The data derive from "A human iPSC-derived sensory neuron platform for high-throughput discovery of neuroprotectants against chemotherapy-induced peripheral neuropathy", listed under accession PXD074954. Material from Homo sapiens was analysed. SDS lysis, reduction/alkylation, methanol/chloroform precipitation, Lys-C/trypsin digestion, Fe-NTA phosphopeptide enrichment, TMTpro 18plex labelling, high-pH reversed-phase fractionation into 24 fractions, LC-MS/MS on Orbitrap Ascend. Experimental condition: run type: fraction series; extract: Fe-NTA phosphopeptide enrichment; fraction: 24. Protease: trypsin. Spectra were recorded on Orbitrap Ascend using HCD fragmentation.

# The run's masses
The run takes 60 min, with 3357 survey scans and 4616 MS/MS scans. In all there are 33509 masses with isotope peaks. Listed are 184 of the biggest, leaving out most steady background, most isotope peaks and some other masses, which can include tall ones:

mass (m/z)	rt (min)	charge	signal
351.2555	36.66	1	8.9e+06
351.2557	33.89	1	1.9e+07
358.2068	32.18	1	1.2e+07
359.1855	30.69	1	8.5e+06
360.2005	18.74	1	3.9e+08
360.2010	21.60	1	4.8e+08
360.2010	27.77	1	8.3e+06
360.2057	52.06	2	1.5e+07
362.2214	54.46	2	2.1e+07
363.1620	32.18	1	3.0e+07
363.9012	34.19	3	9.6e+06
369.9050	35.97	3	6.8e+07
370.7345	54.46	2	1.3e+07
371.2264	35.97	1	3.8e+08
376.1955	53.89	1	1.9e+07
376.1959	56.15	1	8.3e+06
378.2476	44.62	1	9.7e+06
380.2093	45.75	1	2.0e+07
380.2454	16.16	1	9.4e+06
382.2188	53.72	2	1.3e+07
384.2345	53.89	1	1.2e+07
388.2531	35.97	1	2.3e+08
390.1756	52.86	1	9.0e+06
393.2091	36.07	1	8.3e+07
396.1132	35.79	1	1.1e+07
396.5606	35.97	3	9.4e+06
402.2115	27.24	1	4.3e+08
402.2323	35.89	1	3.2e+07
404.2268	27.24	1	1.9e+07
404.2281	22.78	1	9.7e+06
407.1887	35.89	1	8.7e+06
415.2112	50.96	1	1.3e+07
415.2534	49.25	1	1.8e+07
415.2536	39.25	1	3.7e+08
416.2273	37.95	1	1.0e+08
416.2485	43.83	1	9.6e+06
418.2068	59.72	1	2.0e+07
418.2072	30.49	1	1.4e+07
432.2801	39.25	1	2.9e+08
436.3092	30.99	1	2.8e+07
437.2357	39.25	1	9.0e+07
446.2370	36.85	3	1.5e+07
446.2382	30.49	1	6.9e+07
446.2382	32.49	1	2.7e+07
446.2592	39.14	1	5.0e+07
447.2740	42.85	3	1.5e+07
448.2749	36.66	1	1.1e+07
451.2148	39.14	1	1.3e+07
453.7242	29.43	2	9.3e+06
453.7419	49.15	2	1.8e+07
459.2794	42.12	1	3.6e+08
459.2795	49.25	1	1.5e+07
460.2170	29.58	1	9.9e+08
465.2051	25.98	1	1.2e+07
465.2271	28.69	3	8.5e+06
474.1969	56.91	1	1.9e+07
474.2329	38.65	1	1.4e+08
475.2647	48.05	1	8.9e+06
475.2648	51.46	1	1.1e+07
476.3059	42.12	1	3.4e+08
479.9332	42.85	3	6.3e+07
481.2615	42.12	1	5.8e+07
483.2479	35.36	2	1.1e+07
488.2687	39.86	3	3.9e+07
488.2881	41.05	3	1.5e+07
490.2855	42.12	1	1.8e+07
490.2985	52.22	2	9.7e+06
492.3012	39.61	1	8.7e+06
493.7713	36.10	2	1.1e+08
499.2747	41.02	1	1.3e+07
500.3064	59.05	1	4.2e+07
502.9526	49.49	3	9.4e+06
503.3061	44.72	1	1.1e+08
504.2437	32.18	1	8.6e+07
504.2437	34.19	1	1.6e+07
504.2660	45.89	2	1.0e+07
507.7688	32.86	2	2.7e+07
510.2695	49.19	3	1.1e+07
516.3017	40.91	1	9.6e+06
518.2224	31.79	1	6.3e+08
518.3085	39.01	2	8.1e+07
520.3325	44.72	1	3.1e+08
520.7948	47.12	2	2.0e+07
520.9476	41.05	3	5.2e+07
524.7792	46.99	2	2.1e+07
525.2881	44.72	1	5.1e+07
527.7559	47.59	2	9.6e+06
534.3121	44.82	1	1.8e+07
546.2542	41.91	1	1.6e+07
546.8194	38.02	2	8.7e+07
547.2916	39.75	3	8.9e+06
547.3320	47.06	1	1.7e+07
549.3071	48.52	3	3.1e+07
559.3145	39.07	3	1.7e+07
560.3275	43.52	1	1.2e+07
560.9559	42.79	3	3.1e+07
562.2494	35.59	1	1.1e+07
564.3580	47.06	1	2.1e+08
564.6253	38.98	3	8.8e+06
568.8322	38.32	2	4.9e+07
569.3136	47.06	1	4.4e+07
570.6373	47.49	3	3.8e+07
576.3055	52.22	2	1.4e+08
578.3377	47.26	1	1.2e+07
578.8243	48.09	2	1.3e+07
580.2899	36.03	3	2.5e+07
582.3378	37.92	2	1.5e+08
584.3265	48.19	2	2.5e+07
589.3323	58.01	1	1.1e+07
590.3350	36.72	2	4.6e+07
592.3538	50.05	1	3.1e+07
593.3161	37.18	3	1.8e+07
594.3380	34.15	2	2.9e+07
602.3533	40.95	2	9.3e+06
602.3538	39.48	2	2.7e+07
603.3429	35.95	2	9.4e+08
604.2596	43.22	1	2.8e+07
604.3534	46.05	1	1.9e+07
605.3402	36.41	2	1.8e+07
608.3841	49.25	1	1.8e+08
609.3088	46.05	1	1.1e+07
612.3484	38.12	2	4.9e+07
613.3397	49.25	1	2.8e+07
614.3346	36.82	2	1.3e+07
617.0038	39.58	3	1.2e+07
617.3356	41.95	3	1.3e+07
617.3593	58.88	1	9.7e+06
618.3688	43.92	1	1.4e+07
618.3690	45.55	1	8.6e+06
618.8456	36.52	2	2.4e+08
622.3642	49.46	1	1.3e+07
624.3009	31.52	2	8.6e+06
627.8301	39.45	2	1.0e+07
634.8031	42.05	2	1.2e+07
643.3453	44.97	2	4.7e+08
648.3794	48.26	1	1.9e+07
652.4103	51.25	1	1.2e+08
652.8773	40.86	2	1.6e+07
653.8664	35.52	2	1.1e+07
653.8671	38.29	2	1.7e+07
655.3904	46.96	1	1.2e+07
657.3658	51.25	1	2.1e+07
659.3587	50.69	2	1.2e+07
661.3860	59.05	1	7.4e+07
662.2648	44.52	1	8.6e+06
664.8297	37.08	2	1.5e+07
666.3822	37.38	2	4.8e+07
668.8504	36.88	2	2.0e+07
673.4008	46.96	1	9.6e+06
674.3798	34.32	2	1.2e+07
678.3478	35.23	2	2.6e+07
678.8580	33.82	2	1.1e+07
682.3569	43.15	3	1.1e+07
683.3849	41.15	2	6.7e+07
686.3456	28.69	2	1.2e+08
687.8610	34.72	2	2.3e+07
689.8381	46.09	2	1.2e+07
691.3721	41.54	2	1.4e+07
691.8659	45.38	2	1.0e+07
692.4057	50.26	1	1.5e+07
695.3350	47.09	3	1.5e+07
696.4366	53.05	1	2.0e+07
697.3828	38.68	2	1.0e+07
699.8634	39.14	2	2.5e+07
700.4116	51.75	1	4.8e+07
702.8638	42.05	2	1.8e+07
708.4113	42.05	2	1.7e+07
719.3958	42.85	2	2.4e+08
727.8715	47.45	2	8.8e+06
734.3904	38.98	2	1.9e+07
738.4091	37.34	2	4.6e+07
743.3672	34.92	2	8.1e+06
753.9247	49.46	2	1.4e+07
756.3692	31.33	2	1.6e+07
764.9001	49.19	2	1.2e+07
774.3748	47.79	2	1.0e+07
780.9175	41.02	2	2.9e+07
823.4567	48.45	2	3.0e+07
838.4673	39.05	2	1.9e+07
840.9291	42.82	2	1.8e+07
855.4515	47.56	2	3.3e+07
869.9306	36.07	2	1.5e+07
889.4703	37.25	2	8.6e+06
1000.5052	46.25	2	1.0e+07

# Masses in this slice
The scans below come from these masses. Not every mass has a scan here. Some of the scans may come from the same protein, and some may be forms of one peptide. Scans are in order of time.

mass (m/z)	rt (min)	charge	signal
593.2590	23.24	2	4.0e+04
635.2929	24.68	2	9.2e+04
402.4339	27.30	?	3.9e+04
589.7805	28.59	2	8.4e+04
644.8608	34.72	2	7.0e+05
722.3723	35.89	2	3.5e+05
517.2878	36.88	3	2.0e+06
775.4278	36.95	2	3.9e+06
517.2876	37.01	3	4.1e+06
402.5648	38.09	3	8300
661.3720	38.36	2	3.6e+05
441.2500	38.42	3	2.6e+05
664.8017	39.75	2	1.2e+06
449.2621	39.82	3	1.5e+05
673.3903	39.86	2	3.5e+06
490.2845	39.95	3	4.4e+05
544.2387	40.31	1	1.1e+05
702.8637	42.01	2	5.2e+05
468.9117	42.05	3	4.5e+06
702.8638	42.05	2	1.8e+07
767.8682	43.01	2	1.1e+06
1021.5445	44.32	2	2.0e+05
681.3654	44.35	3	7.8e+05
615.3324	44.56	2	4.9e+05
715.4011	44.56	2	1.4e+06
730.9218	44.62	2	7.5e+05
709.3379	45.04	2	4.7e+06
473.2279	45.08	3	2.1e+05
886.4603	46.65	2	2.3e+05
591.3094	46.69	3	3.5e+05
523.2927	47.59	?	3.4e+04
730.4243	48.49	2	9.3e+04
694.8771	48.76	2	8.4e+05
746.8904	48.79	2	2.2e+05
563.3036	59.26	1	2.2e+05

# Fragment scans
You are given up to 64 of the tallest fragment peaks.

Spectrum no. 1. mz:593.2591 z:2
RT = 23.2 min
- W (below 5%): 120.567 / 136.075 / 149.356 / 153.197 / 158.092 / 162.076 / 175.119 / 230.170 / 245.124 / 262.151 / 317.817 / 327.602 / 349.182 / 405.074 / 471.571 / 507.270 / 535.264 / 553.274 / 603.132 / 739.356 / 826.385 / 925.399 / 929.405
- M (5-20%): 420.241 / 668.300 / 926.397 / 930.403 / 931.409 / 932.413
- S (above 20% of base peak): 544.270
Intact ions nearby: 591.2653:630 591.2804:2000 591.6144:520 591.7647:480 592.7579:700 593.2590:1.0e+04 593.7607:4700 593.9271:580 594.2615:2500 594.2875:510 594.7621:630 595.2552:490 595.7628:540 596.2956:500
Plausible peptides:
  (tmtpro)-DSYS(ph)SSR: probable, 95%
Protein: RNA-binding motif protein, X chromosome (RBMX, P38159) (or a close relative)
Ions assigned:
136.075: imm(Y)
158.092: y1-NH3
175.119: y1
245.124: y2-NH3
262.151: y2
349.182: y3
420.241: b1
507.270: b2
544.270: parent-H3PO4^2
668.300: y6-H3PO4
739.356: b4-H3PO4
826.385: b5-H3PO4

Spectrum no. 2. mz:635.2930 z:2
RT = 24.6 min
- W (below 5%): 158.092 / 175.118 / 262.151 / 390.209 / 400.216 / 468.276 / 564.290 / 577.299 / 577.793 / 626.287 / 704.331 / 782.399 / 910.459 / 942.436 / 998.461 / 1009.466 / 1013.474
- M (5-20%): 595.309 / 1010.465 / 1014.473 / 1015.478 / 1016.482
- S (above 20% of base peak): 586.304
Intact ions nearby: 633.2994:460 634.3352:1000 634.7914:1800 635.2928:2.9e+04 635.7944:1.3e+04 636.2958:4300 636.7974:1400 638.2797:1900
Plausible peptides:
  (tmtpro)-YS(ph)TGSQSR: outside chance, 25%
  (tmtpro)-YS(ph)SGTQSR: outside chance, 20%
  (tmtpro)-YSS(ph)GTQSR: outside chance, 15%
  (tmtpro)-YSSGT(ph)QSR: outside chance, 10%
  anything else: outside chance, 30%
Protein: Adhesion G protein-coupled receptor L3 (ADGRL3, Q9HAR2), if the peptide is right
Ions assigned (top candidate):
158.092: y1-NH3
175.118: y1
262.151: y2
390.209: y3
468.276: b1
586.304: parent-H3PO4^2
626.287: parent-H2O^2
704.331: y7-H3PO4
782.399: b5-H3PO4
910.459: b6-H3PO4

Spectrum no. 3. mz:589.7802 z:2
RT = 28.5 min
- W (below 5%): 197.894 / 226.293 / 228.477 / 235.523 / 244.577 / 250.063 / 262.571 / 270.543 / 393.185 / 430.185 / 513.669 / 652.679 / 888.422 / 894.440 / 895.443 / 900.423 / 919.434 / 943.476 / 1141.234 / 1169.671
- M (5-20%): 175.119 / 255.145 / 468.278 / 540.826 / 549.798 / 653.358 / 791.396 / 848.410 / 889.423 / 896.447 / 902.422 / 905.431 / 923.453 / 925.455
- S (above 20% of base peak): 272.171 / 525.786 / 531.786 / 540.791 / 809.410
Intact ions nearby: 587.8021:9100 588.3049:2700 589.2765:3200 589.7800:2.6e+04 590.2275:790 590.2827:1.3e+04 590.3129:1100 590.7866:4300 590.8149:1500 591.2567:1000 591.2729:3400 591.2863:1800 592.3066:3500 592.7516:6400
Plausible peptides:
  (tmtpro)-YGQSS(ph)PR: probable, 90%
Protein: Neuron navigator 1 (NAV1, Q8NEY1)
Ions assigned:
175.119: y1
255.145: y2-NH3
272.171: y2
468.278: b1
540.791: parent-H3PO4^2
653.358: b3
809.410: b5-H3PO4

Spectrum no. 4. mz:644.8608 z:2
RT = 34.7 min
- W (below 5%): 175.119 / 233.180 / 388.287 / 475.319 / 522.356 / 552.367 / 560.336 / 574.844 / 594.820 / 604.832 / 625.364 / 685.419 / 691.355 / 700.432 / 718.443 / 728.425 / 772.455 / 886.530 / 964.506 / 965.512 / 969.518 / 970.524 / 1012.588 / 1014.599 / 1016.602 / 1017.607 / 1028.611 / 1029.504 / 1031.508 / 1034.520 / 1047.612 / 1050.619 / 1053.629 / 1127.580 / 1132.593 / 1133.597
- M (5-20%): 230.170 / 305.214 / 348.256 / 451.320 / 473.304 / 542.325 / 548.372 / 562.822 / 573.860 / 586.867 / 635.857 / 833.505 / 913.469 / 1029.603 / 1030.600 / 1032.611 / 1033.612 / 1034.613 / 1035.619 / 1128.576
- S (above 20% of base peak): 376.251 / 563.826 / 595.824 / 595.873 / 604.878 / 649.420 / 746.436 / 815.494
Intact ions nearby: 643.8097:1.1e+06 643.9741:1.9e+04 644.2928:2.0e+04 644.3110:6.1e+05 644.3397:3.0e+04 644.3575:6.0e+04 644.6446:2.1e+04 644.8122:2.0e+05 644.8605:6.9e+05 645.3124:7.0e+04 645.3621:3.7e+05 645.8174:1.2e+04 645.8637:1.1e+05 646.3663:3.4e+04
Plausible peptides: unassigned

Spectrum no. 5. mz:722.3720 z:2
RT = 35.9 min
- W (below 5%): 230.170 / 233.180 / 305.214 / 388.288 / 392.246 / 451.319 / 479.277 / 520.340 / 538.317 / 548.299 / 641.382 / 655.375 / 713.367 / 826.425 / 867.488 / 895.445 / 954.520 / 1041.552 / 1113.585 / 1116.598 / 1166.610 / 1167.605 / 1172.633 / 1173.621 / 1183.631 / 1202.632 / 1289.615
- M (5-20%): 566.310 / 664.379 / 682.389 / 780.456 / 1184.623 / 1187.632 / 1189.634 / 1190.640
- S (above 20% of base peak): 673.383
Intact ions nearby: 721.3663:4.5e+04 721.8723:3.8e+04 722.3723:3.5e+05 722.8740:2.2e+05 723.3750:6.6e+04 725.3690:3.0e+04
Plausible peptides:
  (tmtpro)-SSSPYS(ph)K(tmtpro): secure, 99%
Protein: Bcl-2-associated transcription factor 1 (BCLAF1, Q9NYF8)
Ions assigned:
305.214: intact tag
392.246: b1
451.319: y1
479.277: b2
520.340: y2-H3PO4
538.317: a3
548.299: b3-H2O
566.310: b3
673.383: parent-H3PO4^2
713.367: parent-H2O^2
780.456: y4-H3PO4
826.425: b5
867.488: y5-H3PO4
895.445: b6-H3PO4
954.520: y6-H3PO4

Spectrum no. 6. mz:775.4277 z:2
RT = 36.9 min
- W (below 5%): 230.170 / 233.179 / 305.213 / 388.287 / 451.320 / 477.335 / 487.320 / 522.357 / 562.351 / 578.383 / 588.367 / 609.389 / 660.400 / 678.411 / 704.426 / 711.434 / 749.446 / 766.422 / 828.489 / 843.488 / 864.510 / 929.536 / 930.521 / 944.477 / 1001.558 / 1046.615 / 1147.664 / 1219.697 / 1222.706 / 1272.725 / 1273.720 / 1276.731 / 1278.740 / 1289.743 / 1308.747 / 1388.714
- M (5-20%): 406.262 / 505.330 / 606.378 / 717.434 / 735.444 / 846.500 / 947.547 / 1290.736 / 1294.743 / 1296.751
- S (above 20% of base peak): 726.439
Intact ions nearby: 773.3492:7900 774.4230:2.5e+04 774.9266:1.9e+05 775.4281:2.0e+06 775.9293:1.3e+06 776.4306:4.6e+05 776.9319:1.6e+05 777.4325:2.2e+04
Plausible peptides:
  (tmtpro)-TVTPAS(ph)SAK(tmtpro): secure, 98%
Protein: Dihydropyrimidinase-related protein 2 (DPYSL2, Q16555)
Ions assigned:
305.213: intact tag
406.262: b1
451.320: y1
477.335: a2
487.320: b2-H2O
505.330: b2
522.357: y2
578.383: a3
588.367: b3-H2O
606.378: b3
609.389: y3
678.411: y4-H3PO4
726.439: parent-H3PO4^2
749.446: y5-H3PO4
766.422: parent-H2O^2
843.488: b6-H3PO4
846.500: y6-H3PO4
930.521: b7-H3PO4
944.477: y6
947.547: y7-H3PO4
1001.558: b8-H3PO4
1046.615: y8-H3PO4

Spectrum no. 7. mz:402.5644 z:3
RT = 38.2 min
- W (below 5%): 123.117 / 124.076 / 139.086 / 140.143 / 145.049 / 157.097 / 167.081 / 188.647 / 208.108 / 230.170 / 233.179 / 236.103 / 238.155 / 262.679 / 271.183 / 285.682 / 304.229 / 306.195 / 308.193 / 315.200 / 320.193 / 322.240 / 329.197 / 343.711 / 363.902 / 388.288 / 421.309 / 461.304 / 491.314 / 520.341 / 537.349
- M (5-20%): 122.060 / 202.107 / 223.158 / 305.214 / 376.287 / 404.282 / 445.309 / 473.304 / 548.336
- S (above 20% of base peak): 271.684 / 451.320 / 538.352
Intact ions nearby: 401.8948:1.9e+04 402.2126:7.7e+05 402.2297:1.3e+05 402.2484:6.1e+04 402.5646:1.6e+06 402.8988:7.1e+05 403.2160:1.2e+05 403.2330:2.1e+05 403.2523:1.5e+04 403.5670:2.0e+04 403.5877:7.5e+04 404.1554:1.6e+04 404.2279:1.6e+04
Plausible peptides: unidentified

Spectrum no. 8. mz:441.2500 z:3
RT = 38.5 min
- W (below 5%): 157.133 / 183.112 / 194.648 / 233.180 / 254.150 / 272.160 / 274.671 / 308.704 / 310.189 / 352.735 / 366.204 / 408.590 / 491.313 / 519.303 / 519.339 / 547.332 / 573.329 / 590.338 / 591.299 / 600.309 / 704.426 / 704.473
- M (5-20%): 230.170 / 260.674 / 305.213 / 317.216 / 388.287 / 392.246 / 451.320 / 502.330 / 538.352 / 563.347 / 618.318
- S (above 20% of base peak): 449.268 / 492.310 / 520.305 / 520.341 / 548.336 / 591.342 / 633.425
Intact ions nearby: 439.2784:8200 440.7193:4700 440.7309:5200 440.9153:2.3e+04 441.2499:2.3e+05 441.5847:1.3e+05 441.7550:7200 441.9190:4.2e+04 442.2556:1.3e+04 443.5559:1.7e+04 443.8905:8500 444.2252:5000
Plausible peptides:
  (tmtpro)-SGAALS(ph)K(tmtpro): secure, 99%
Protein: Poly [ADP-ribose] polymerase 1 (PARP1, P09874)
Ions assigned:
260.674: y2-H3PO4^2
305.213: intact tag
317.216: y3-H3PO4^2
352.735: y4-H3PO4^2
366.204: y3^2
392.246: b1
408.590: parent-H3PO4^3
449.268: b2
451.320: y1
492.310: a3
520.305: b3
520.341: y2-H3PO4
563.347: a4
573.329: b4-H2O
591.342: b4
600.309: y2-H2O
618.318: y2
633.425: y3-H3PO4
704.426: b5

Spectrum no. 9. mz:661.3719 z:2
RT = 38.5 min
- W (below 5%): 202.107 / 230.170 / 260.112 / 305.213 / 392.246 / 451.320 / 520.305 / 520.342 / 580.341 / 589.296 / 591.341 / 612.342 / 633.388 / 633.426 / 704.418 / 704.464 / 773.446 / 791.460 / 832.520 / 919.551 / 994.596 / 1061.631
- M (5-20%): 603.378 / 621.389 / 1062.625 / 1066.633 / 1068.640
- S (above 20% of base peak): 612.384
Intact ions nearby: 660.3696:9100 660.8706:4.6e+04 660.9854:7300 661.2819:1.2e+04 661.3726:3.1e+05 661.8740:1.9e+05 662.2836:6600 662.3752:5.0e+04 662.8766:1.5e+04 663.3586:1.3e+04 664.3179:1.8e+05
The same neutral mass as scan 8, in a different charge state and at about the same time. Recurring here: scan 8's b1, b3, b4 and y1.
Plausible peptides:
  (tmtpro)-SGAALS(ph)K(tmtpro): secure, 99%
Protein: Poly [ADP-ribose] polymerase 1 (PARP1, P09874)
Ions assigned:
305.213: intact tag
392.246: b1
451.320: y1
520.305: b3
520.342: y2-H3PO4
591.341: b4
612.384: parent-H3PO4^2
633.426: y3-H3PO4
704.464: y4-H3PO4
773.446: b6-H3PO4
832.520: y6-H3PO4

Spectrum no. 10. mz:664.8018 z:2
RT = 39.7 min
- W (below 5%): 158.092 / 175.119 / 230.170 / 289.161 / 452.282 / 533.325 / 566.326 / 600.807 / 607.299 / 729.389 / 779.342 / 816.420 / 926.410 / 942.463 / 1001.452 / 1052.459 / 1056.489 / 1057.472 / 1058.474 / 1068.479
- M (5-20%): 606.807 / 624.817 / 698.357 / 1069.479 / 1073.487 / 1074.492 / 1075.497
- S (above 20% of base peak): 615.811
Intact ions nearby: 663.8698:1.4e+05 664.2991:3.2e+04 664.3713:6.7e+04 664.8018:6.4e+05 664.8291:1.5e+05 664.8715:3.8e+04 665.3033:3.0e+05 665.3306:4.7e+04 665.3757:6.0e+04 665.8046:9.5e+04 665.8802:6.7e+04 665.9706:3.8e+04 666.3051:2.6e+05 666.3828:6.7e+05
Plausible peptides:
  (tmtpro)-FNYSGS(ph)GGR: probable, 95%
Protein: Interleukin enhancer-binding factor 3 (ILF3, Q12906)
Ions assigned:
158.092: y1-NH3
175.119: y1
289.161: y3
452.282: b1
566.326: b2
615.811: parent-H3PO4^2
729.389: b3
779.342: y8-H3PO4
816.420: b4
942.463: b6-H3PO4

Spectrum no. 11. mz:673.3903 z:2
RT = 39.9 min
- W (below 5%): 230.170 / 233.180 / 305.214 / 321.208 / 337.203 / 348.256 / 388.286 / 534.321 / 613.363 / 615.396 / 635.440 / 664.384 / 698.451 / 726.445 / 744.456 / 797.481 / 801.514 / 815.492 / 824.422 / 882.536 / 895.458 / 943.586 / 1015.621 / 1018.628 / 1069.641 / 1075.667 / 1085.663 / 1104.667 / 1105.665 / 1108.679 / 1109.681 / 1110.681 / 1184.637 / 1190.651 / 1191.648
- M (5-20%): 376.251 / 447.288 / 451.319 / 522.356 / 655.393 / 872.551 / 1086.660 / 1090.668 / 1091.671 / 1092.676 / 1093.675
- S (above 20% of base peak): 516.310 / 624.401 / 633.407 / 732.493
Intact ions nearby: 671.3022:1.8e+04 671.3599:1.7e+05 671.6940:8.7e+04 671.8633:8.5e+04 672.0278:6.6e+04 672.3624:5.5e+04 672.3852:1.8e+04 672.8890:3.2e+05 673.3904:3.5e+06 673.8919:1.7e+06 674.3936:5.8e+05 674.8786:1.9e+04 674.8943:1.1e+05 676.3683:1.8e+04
Plausible peptides:
  (tmtpro)-AAS(ph)PIAK(tmtpro): secure, 99%
Protein: Teashirt homolog 1 (TSHZ1, Q6ZSZ6)
Ions assigned:
305.214: intact tag
348.256: a1
376.251: b1
447.288: b2
451.319: y1
516.310: b3-H3PO4
522.356: y2
613.363: b4-H3PO4
624.401: parent-H3PO4^2
635.440: y3
664.384: parent-H2O^2
726.445: b5-H3PO4
732.493: y4
797.481: b6-H3PO4
801.514: y5-H3PO4
824.422: b5
872.551: y6-H3PO4
895.458: b6

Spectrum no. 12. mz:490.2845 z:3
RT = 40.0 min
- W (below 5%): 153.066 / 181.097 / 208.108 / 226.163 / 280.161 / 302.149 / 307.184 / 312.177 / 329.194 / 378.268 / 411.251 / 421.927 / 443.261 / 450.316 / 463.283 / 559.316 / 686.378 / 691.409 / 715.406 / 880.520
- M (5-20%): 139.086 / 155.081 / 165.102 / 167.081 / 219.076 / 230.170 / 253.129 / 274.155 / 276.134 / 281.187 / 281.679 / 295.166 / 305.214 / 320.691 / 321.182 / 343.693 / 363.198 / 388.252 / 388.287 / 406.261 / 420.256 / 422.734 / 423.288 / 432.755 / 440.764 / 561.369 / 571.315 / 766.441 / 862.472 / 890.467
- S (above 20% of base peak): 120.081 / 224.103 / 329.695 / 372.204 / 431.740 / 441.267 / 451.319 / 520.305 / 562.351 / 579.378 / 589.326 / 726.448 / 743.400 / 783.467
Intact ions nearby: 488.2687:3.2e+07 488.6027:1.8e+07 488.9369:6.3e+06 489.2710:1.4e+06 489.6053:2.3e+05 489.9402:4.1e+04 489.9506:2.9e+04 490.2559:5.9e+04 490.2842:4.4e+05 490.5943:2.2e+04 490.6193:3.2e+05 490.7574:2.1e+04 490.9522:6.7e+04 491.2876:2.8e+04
Plausible peptides:
  (tmtpro)-TNS(-h2o)PGFQK(tmtpro): probable, 90%
Protein: RNA-binding protein 26 (RBM26, Q5T8P6)
Ions assigned:
120.081: imm(F)
139.086: internal-S(-h2o)P-CO
155.081: internal-PG
167.081: internal-S(-h2o)P
224.103: internal-S(-h2o)PG
226.163: y1^2
276.134: internal-FQ
281.679: y2-NH3^2
302.149: internal-PGF
305.214: intact tag
378.268: a1
406.261: b1
440.764: y5^2
451.319: y1
520.305: b2
561.369: y2-H2O
562.351: y2-NH3
571.315: b3-H2O
579.378: y2
589.326: b3
686.378: b4
715.406: a5
726.448: y3
743.400: b5
766.441: y4-NH3
783.467: y4
862.472: a6
880.520: y5
890.467: b6

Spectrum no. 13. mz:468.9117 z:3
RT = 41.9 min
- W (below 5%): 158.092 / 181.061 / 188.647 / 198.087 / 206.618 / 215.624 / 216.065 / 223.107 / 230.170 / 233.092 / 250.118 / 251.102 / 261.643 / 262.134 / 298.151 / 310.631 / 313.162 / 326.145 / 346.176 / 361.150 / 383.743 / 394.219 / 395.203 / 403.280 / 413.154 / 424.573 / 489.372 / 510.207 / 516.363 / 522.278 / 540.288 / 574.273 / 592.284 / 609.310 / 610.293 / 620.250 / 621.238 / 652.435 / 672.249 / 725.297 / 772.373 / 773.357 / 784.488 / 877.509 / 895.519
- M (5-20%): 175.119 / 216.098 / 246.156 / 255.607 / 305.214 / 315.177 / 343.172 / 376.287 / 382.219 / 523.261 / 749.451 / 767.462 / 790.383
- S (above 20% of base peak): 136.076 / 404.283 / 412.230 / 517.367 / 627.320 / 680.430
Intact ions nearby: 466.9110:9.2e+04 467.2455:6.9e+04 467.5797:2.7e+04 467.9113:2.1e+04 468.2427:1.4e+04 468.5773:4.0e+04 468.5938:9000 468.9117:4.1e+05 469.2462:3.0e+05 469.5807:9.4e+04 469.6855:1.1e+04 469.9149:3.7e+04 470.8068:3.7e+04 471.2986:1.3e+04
Plausible peptides:
  (tmtpro)-VIYSQPS(ph)AR: secure, 99%
Protein: Junctional adhesion molecule A (F11R, Q9Y624)
Ions assigned:
136.076: imm(Y)
158.092: y1-NH3
175.119: y1
198.087: internal-SQ-H2O
206.618: y4-H3PO4^2
216.098: internal-SQ
223.107: internal-YS-CO
233.092: internal-YS-H2O
246.156: y2
251.102: internal-YS
255.607: y4^2
305.214: intact tag
310.631: y5-H2O^2
315.177: y3-H3PO4
376.287: a1
404.283: b1
412.230: y4-H3PO4
413.154: y3
489.372: a2
510.207: y4
517.367: b2
540.288: y5-H3PO4
620.250: y5-H2O
621.238: y5-NH3
627.320: y6-H3PO4
652.435: a3
680.430: b3
725.297: y6
749.451: b4-H2O
767.462: b4
790.383: y7-H3PO4
877.509: b5-H2O
895.519: b5

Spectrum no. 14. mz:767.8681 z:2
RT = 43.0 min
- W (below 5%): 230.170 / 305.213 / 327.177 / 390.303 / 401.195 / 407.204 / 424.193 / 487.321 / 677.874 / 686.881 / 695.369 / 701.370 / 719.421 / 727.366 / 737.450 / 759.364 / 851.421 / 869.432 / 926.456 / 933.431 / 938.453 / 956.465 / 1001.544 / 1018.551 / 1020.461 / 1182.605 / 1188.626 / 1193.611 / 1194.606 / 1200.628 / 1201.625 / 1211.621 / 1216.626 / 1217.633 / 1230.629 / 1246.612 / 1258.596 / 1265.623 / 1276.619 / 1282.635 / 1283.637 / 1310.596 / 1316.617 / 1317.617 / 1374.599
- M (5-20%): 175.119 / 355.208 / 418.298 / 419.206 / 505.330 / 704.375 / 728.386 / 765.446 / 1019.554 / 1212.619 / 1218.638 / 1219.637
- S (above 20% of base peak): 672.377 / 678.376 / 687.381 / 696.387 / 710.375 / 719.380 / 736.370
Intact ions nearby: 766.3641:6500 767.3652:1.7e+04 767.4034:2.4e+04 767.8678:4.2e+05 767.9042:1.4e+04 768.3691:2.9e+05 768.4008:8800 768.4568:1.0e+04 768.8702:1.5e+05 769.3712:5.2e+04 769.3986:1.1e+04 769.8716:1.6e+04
Plausible peptides:
  (tmtpro)-LSPYPSS(ph)PM(ox)R: favoured, 80%
  (tmtpro)-LSPYPS(ph)SPM(ox)R: outside chance, 10%
Protein: WD repeat-containing protein 47 (WDR47, O94967)
Ions assigned (top candidate):
175.119: y1
305.213: intact tag
355.208: y3-CH4SO
390.303: a1
401.195: y3-H2O
418.298: b1
419.206: y3
487.321: b2-H2O
505.330: b2
737.450: a4
765.446: b4
1018.551: b7-H3PO4

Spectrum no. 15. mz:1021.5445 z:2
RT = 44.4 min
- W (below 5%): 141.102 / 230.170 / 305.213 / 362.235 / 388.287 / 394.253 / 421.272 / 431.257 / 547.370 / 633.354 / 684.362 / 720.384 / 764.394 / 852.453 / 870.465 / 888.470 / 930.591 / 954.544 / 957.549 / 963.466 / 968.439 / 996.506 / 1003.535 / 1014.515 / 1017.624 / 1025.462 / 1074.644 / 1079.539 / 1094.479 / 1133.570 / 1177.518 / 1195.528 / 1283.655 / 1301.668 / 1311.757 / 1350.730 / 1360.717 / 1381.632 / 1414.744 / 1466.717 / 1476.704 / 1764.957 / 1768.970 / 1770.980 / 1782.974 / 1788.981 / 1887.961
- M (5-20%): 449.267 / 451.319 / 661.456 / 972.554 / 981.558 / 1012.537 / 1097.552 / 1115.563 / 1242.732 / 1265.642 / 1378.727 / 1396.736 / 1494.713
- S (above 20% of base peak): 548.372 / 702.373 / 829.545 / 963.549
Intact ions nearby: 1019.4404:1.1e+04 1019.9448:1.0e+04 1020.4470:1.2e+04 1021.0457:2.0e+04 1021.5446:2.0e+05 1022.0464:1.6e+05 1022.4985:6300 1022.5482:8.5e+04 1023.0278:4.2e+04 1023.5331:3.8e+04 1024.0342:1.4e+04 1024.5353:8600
Plausible peptides:
  (tmtpro)-GSPSS(ph)PAGSTPAIPK(tmtpro): secure, 99%
Protein: Zinc finger protein 532 (ZNF532, Q9HCE3)
Ions assigned:
305.213: intact tag
362.235: b1
421.272: a2
431.257: b2-H2O
449.267: b2
451.319: y1
548.372: y2
633.354: b4
661.456: y3
702.373: b5-H3PO4
829.545: y5
870.465: b7-H3PO4
930.591: y6
968.439: b7
972.554: parent-H3PO4^2
1012.537: parent-H2O^2
1014.515: b9-H3PO4
1017.624: y7
1025.462: b8
1074.644: y8
1094.479: b9-H2O
1115.563: b10-H3PO4
1195.528: b10-H2O
1242.732: y10
1283.655: b12-H3PO4
1311.757: y11-H3PO4
1381.632: b12
1396.736: b13-H3PO4
1466.717: a13
1476.704: b13-H2O
1494.713: b13

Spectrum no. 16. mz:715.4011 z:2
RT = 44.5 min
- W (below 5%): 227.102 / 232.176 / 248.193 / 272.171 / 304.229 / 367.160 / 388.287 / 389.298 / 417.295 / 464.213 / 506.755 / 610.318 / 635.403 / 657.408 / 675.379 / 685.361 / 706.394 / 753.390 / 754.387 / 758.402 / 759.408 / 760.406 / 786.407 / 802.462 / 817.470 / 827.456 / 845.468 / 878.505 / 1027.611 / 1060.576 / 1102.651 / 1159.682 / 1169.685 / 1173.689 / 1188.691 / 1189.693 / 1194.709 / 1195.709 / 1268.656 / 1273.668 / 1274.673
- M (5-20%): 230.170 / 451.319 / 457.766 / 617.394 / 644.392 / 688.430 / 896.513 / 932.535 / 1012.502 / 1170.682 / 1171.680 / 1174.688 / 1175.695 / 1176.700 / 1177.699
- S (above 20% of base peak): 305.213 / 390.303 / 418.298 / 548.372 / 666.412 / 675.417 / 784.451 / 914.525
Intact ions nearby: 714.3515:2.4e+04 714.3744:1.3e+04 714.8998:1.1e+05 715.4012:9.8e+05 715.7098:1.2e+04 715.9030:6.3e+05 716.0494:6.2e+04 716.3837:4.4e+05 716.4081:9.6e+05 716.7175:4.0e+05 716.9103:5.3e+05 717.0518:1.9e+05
Plausible peptides:
  (tmtpro)-IPEAS(ph)PK(tmtpro): secure, 99%
Protein: Ninein (NIN, Q8N4C6)
Ions assigned:
227.102: internal-PE
305.213: intact tag
390.303: a1
418.298: b1
451.319: y1
457.766: y6-H3PO4^2
506.755: y6^2
548.372: y2
617.394: y3-H3PO4
644.392: b3
666.412: parent-H3PO4^2
688.430: y4-H3PO4
706.394: parent-H2O^2
784.451: b5-H3PO4
786.407: y4
817.470: y5-H3PO4
914.525: y6-H3PO4
1012.502: y6

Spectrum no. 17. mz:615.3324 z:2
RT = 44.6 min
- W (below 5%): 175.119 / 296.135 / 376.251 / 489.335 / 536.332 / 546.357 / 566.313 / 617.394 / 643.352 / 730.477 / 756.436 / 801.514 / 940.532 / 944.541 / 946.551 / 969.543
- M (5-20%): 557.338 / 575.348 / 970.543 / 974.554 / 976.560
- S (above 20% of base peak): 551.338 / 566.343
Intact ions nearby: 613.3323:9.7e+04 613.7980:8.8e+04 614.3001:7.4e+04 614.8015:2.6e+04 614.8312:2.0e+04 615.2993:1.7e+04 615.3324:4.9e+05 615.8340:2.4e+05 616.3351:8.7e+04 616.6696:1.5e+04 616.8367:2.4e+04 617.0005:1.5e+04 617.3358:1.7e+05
Plausible peptides:
  (tmtpro)-AIGALASS(ph)R: uncertain, 50%
  (tmtpro)-AIGALAS(ph)SR: uncertain, 45%
Protein: Leucine zipper protein 1 (LUZP1, Q86V48)
Ions assigned (top candidate):
175.119: y1
376.251: b1
489.335: b2
546.357: b3
566.343: parent-H3PO4^2
617.394: b4
643.352: y7-H3PO4
730.477: b5
756.436: y8-H3PO4
801.514: b6

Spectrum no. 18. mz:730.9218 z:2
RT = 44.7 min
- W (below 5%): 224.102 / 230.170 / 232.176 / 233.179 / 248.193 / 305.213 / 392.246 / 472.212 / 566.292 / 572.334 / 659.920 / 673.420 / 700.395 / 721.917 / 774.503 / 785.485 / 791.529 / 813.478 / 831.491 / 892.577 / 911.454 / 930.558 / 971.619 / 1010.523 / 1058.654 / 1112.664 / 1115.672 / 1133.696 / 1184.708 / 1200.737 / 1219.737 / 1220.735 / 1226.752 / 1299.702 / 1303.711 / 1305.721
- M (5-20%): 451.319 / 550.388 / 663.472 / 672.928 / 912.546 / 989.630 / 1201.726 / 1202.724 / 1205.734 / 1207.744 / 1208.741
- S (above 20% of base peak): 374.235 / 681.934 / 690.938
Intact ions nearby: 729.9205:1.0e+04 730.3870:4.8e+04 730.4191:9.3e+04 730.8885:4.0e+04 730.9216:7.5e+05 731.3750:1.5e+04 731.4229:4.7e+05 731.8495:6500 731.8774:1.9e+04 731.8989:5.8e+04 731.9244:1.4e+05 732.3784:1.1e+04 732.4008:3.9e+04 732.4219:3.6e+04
Plausible peptides:
  (tmtpro)-S(ph)PTQIVK(tmtpro): secure, 99%
Protein: Rho GTPase-activating protein 32 (ARHGAP32, A7KAX9)
Ions assigned:
305.213: intact tag
451.319: y1
472.212: b1
550.388: y2
572.334: b3-H3PO4
663.472: y3
681.934: parent-H3PO4^2
700.395: b4-H3PO4
721.917: parent-H2O^2
774.503: y4-NH3
791.529: y4
813.478: b5-H3PO4
892.577: y5
911.454: b5
912.546: b6-H3PO4
971.619: y6-H2O
989.630: y6
1010.523: b6

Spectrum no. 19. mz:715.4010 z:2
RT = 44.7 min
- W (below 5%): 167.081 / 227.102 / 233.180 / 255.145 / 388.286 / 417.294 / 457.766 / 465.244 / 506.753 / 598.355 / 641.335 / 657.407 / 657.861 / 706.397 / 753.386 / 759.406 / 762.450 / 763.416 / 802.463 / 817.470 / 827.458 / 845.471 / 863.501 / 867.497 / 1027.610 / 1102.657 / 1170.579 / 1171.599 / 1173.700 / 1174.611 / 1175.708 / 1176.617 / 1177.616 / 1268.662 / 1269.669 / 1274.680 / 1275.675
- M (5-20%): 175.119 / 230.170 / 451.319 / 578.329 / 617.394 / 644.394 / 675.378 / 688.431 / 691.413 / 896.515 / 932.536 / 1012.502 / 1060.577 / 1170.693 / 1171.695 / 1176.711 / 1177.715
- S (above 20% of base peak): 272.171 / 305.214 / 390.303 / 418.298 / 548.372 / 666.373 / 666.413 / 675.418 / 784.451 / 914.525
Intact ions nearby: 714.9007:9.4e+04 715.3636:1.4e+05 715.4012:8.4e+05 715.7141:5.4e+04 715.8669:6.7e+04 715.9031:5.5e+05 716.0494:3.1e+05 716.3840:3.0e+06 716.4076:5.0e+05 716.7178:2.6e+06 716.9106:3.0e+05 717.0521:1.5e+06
The same precursor as scan 16 and at about the same time. The peaks in common include that scan's b1, b3, y1, y2, y6 and y6^2.
Plausible peptides:
  (tmtpro)-IPEAS(ph)PK(tmtpro): secure, 99%
Protein: Ninein (NIN, Q8N4C6)
Ions assigned:
227.102: internal-PE
305.214: intact tag
390.303: a1
418.298: b1
451.319: y1
457.766: y6-H3PO4^2
506.753: y6^2
548.372: y2
617.394: y3-H3PO4
644.394: b3
666.413: parent-H3PO4^2
688.431: y4-H3PO4
706.397: parent-H2O^2
784.451: b5-H3PO4
817.470: y5-H3PO4
914.525: y6-H3PO4
1012.502: y6

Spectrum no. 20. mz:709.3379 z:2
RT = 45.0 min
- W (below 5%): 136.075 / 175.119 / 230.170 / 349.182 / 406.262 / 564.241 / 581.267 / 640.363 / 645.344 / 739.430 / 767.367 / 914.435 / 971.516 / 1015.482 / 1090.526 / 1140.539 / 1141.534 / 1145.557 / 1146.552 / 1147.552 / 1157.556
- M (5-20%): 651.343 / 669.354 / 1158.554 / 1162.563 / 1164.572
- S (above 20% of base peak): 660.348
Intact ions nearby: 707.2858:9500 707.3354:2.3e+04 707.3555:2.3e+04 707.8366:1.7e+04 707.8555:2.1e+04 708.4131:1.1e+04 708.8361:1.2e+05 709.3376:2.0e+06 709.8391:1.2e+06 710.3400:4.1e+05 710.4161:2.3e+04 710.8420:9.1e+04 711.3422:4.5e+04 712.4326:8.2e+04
Plausible peptides:
  (tmtpro)-TFSVYS(ph)SSR: probable, 95%
Protein: Vacuolar protein sorting-associated protein 51 homolog (VPS51, Q9UID3)
Ions assigned:
136.075: imm(Y)
175.119: y1
349.182: y3
406.262: b1
581.267: y5-H3PO4
640.363: b3
660.348: parent-H3PO4^2
739.430: b4
767.367: y7-H3PO4
914.435: y8-H3PO4
971.516: b6-H3PO4

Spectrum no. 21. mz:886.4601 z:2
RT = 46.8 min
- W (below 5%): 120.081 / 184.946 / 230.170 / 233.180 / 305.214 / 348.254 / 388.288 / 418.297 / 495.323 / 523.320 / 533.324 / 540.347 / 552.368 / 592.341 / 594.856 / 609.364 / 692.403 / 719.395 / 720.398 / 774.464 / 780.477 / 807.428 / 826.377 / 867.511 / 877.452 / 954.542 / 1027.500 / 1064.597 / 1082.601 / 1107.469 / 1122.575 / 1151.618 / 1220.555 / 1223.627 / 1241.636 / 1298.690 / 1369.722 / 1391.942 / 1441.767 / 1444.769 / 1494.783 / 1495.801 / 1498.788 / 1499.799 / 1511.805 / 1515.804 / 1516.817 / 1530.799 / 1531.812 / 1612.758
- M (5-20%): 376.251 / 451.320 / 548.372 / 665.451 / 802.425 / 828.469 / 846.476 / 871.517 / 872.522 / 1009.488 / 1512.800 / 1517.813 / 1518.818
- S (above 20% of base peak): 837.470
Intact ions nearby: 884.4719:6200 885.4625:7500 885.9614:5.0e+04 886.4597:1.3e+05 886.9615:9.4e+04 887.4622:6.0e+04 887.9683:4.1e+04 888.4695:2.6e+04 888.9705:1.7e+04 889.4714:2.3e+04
Plausible peptides:
  (tmtpro)-AFS(ph)QSSDLTK(tmtpro): secure, 99%
Protein: Zinc finger protein with KRAB and SCAN domains 1 (ZKSCAN1, P17029)
Ions assigned:
120.081: imm(F)
305.214: intact tag
348.254: a1
376.251: b1
451.320: y1
495.323: a2
523.320: b2
552.368: y2
592.341: b3-H3PO4
665.451: y3
720.398: b4-H3PO4
780.477: y4
807.428: b5-H3PO4
837.470: parent-H3PO4^2
867.511: y5
877.452: parent-H2O^2
954.542: y6
1009.488: b7-H3PO4
1064.597: y7-H2O
1082.601: y7
1107.469: b7
1122.575: b8-H3PO4
1151.618: y8-H3PO4
1220.555: b8
1223.627: b9-H3PO4
1298.690: y9-H3PO4

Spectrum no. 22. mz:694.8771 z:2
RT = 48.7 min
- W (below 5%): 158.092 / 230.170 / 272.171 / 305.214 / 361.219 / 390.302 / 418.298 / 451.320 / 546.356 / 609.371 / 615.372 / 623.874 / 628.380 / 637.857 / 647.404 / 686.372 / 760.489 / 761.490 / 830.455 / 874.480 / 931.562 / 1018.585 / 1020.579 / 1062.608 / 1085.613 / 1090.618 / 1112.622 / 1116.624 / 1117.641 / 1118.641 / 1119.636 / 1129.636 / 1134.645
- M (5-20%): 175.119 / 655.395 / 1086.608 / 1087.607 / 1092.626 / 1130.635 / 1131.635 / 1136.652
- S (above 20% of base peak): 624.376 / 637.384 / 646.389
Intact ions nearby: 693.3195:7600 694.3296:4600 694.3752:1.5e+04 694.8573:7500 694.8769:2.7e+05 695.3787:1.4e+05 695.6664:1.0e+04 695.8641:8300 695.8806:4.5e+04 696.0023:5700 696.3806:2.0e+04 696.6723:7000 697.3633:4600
Plausible peptides:
  (tmtpro)-IQTLTS(ph)SVR: uncertain, 60%
  (tmtpro)-IQTLT(ph)SSVR: outside chance, 30%
  anything else: outside chance, 10%
Protein: NADPH--cytochrome P450 reductase (POR, P16435)
Ions assigned (top candidate):
158.092: y1-NH3
175.119: y1
305.214: intact tag
361.219: y3
390.302: a1
418.298: b1
546.356: b2
647.404: b3
760.489: b4

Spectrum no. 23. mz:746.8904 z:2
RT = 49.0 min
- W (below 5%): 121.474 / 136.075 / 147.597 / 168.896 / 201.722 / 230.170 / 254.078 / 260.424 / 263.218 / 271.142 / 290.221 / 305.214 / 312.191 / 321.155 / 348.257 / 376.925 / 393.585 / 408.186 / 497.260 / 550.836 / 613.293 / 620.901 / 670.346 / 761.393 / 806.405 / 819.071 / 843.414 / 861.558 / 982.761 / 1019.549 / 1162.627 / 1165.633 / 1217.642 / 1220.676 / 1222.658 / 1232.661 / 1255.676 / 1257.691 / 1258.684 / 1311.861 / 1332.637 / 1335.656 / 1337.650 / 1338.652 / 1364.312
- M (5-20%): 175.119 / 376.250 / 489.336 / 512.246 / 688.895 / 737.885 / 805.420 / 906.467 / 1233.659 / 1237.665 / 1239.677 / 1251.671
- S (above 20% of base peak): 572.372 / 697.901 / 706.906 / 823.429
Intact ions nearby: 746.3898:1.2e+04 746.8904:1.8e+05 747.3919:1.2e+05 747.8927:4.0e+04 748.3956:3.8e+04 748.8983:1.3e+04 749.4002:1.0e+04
Plausible peptides:
  (tmtpro)-ALT(ph)PLTSSYR: secure, 99%
Protein: Protein transport protein Sec24A (SEC24A, O95486)
Ions assigned:
136.075: imm(Y)
175.119: y1
305.214: intact tag
312.191: internal-PLT
321.155: y2-NH3
348.257: a1
376.250: b1
408.186: y3-NH3
489.336: b2
512.246: y4
572.372: b3-H3PO4
613.293: y5
670.346: b3
697.901: parent-H3PO4^2
737.885: parent-H2O^2
805.420: y7-H2O
806.405: y7-NH3
823.429: y7
906.467: y8-H3PO4
1019.549: y9-H3PO4
1220.676: b9-H3PO4

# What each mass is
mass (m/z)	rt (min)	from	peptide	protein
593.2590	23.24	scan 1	(tmtpro)-DSYS(ph)SSR	RBMX (or a close relative)
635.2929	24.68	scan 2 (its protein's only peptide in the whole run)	(tmtpro)-YS(ph)TGSQSR (only a guess)	ADGRL3, if the peptide is right (rests on one peptide)
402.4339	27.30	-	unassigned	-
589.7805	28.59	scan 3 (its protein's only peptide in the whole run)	(tmtpro)-YGQSS(ph)PR	NAV1 (rests on one peptide)
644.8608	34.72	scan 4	unassigned	-
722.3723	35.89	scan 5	(tmtpro)-SSSPYS(ph)K(tmtpro)	BCLAF1
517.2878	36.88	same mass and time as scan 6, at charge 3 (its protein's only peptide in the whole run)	(tmtpro)-TVTPAS(ph)SAK(tmtpro)	DPYSL2 (rests on one peptide)
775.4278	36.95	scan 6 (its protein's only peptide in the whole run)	(tmtpro)-TVTPAS(ph)SAK(tmtpro)	DPYSL2 (rests on one peptide)
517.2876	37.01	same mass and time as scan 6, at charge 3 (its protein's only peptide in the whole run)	(tmtpro)-TVTPAS(ph)SAK(tmtpro)	DPYSL2 (rests on one peptide)
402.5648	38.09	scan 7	unassigned	-
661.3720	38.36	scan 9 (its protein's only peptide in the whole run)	(tmtpro)-SGAALS(ph)K(tmtpro)	PARP1 (rests on one peptide)
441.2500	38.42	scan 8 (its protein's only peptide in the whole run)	(tmtpro)-SGAALS(ph)K(tmtpro)	PARP1 (rests on one peptide)
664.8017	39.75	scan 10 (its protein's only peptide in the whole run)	(tmtpro)-FNYSGS(ph)GGR	ILF3 (rests on one peptide)
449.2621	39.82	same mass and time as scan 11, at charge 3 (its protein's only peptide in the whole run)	(tmtpro)-AAS(ph)PIAK(tmtpro)	TSHZ1 (rests on one peptide)
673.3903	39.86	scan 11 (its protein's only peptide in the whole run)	(tmtpro)-AAS(ph)PIAK(tmtpro)	TSHZ1 (rests on one peptide)
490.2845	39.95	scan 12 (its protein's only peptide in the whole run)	(tmtpro)-TNS(-h2o)PGFQK(tmtpro)	RBM26 (rests on one peptide)
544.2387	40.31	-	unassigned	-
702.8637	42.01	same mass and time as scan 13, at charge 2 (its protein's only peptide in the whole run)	(tmtpro)-VIYSQPS(ph)AR	F11R (rests on one peptide)
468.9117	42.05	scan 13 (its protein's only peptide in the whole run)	(tmtpro)-VIYSQPS(ph)AR	F11R (rests on one peptide)
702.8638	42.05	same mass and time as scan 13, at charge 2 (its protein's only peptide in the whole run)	(tmtpro)-VIYSQPS(ph)AR	F11R (rests on one peptide)
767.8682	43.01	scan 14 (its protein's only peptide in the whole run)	(tmtpro)-LSPYPSS(ph)PM(ox)R (site uncertain)	WDR47 (rests on one peptide)
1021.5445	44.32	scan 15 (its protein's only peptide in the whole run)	(tmtpro)-GSPSS(ph)PAGSTPAIPK(tmtpro)	ZNF532 (rests on one peptide)
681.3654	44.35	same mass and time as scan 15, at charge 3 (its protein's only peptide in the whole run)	(tmtpro)-GSPSS(ph)PAGSTPAIPK(tmtpro)	ZNF532 (rests on one peptide)
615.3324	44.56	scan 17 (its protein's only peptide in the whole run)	(tmtpro)-AIGALASS(ph)R (site uncertain)	LUZP1 (rests on one peptide)
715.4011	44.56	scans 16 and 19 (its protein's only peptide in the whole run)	(tmtpro)-IPEAS(ph)PK(tmtpro)	NIN (rests on one peptide)
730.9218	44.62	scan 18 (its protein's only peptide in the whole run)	(tmtpro)-S(ph)PTQIVK(tmtpro)	ARHGAP32 (rests on one peptide)
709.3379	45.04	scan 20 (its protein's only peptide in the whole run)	(tmtpro)-TFSVYS(ph)SSR	VPS51 (rests on one peptide)
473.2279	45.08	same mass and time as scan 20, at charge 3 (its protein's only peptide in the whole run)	(tmtpro)-TFSVYS(ph)SSR	VPS51 (rests on one peptide)
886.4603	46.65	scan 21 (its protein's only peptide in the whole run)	(tmtpro)-AFS(ph)QSSDLTK(tmtpro)	ZKSCAN1 (rests on one peptide)
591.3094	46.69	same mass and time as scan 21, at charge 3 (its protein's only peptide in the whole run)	(tmtpro)-AFS(ph)QSSDLTK(tmtpro)	ZKSCAN1 (rests on one peptide)
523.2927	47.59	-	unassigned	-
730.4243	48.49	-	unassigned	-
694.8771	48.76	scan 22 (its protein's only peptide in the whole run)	(tmtpro)-IQTLTS(ph)SVR (site uncertain)	POR (rests on one peptide)
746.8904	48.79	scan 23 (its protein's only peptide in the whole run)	(tmtpro)-ALT(ph)PLTSSYR	SEC24A (rests on one peptide)
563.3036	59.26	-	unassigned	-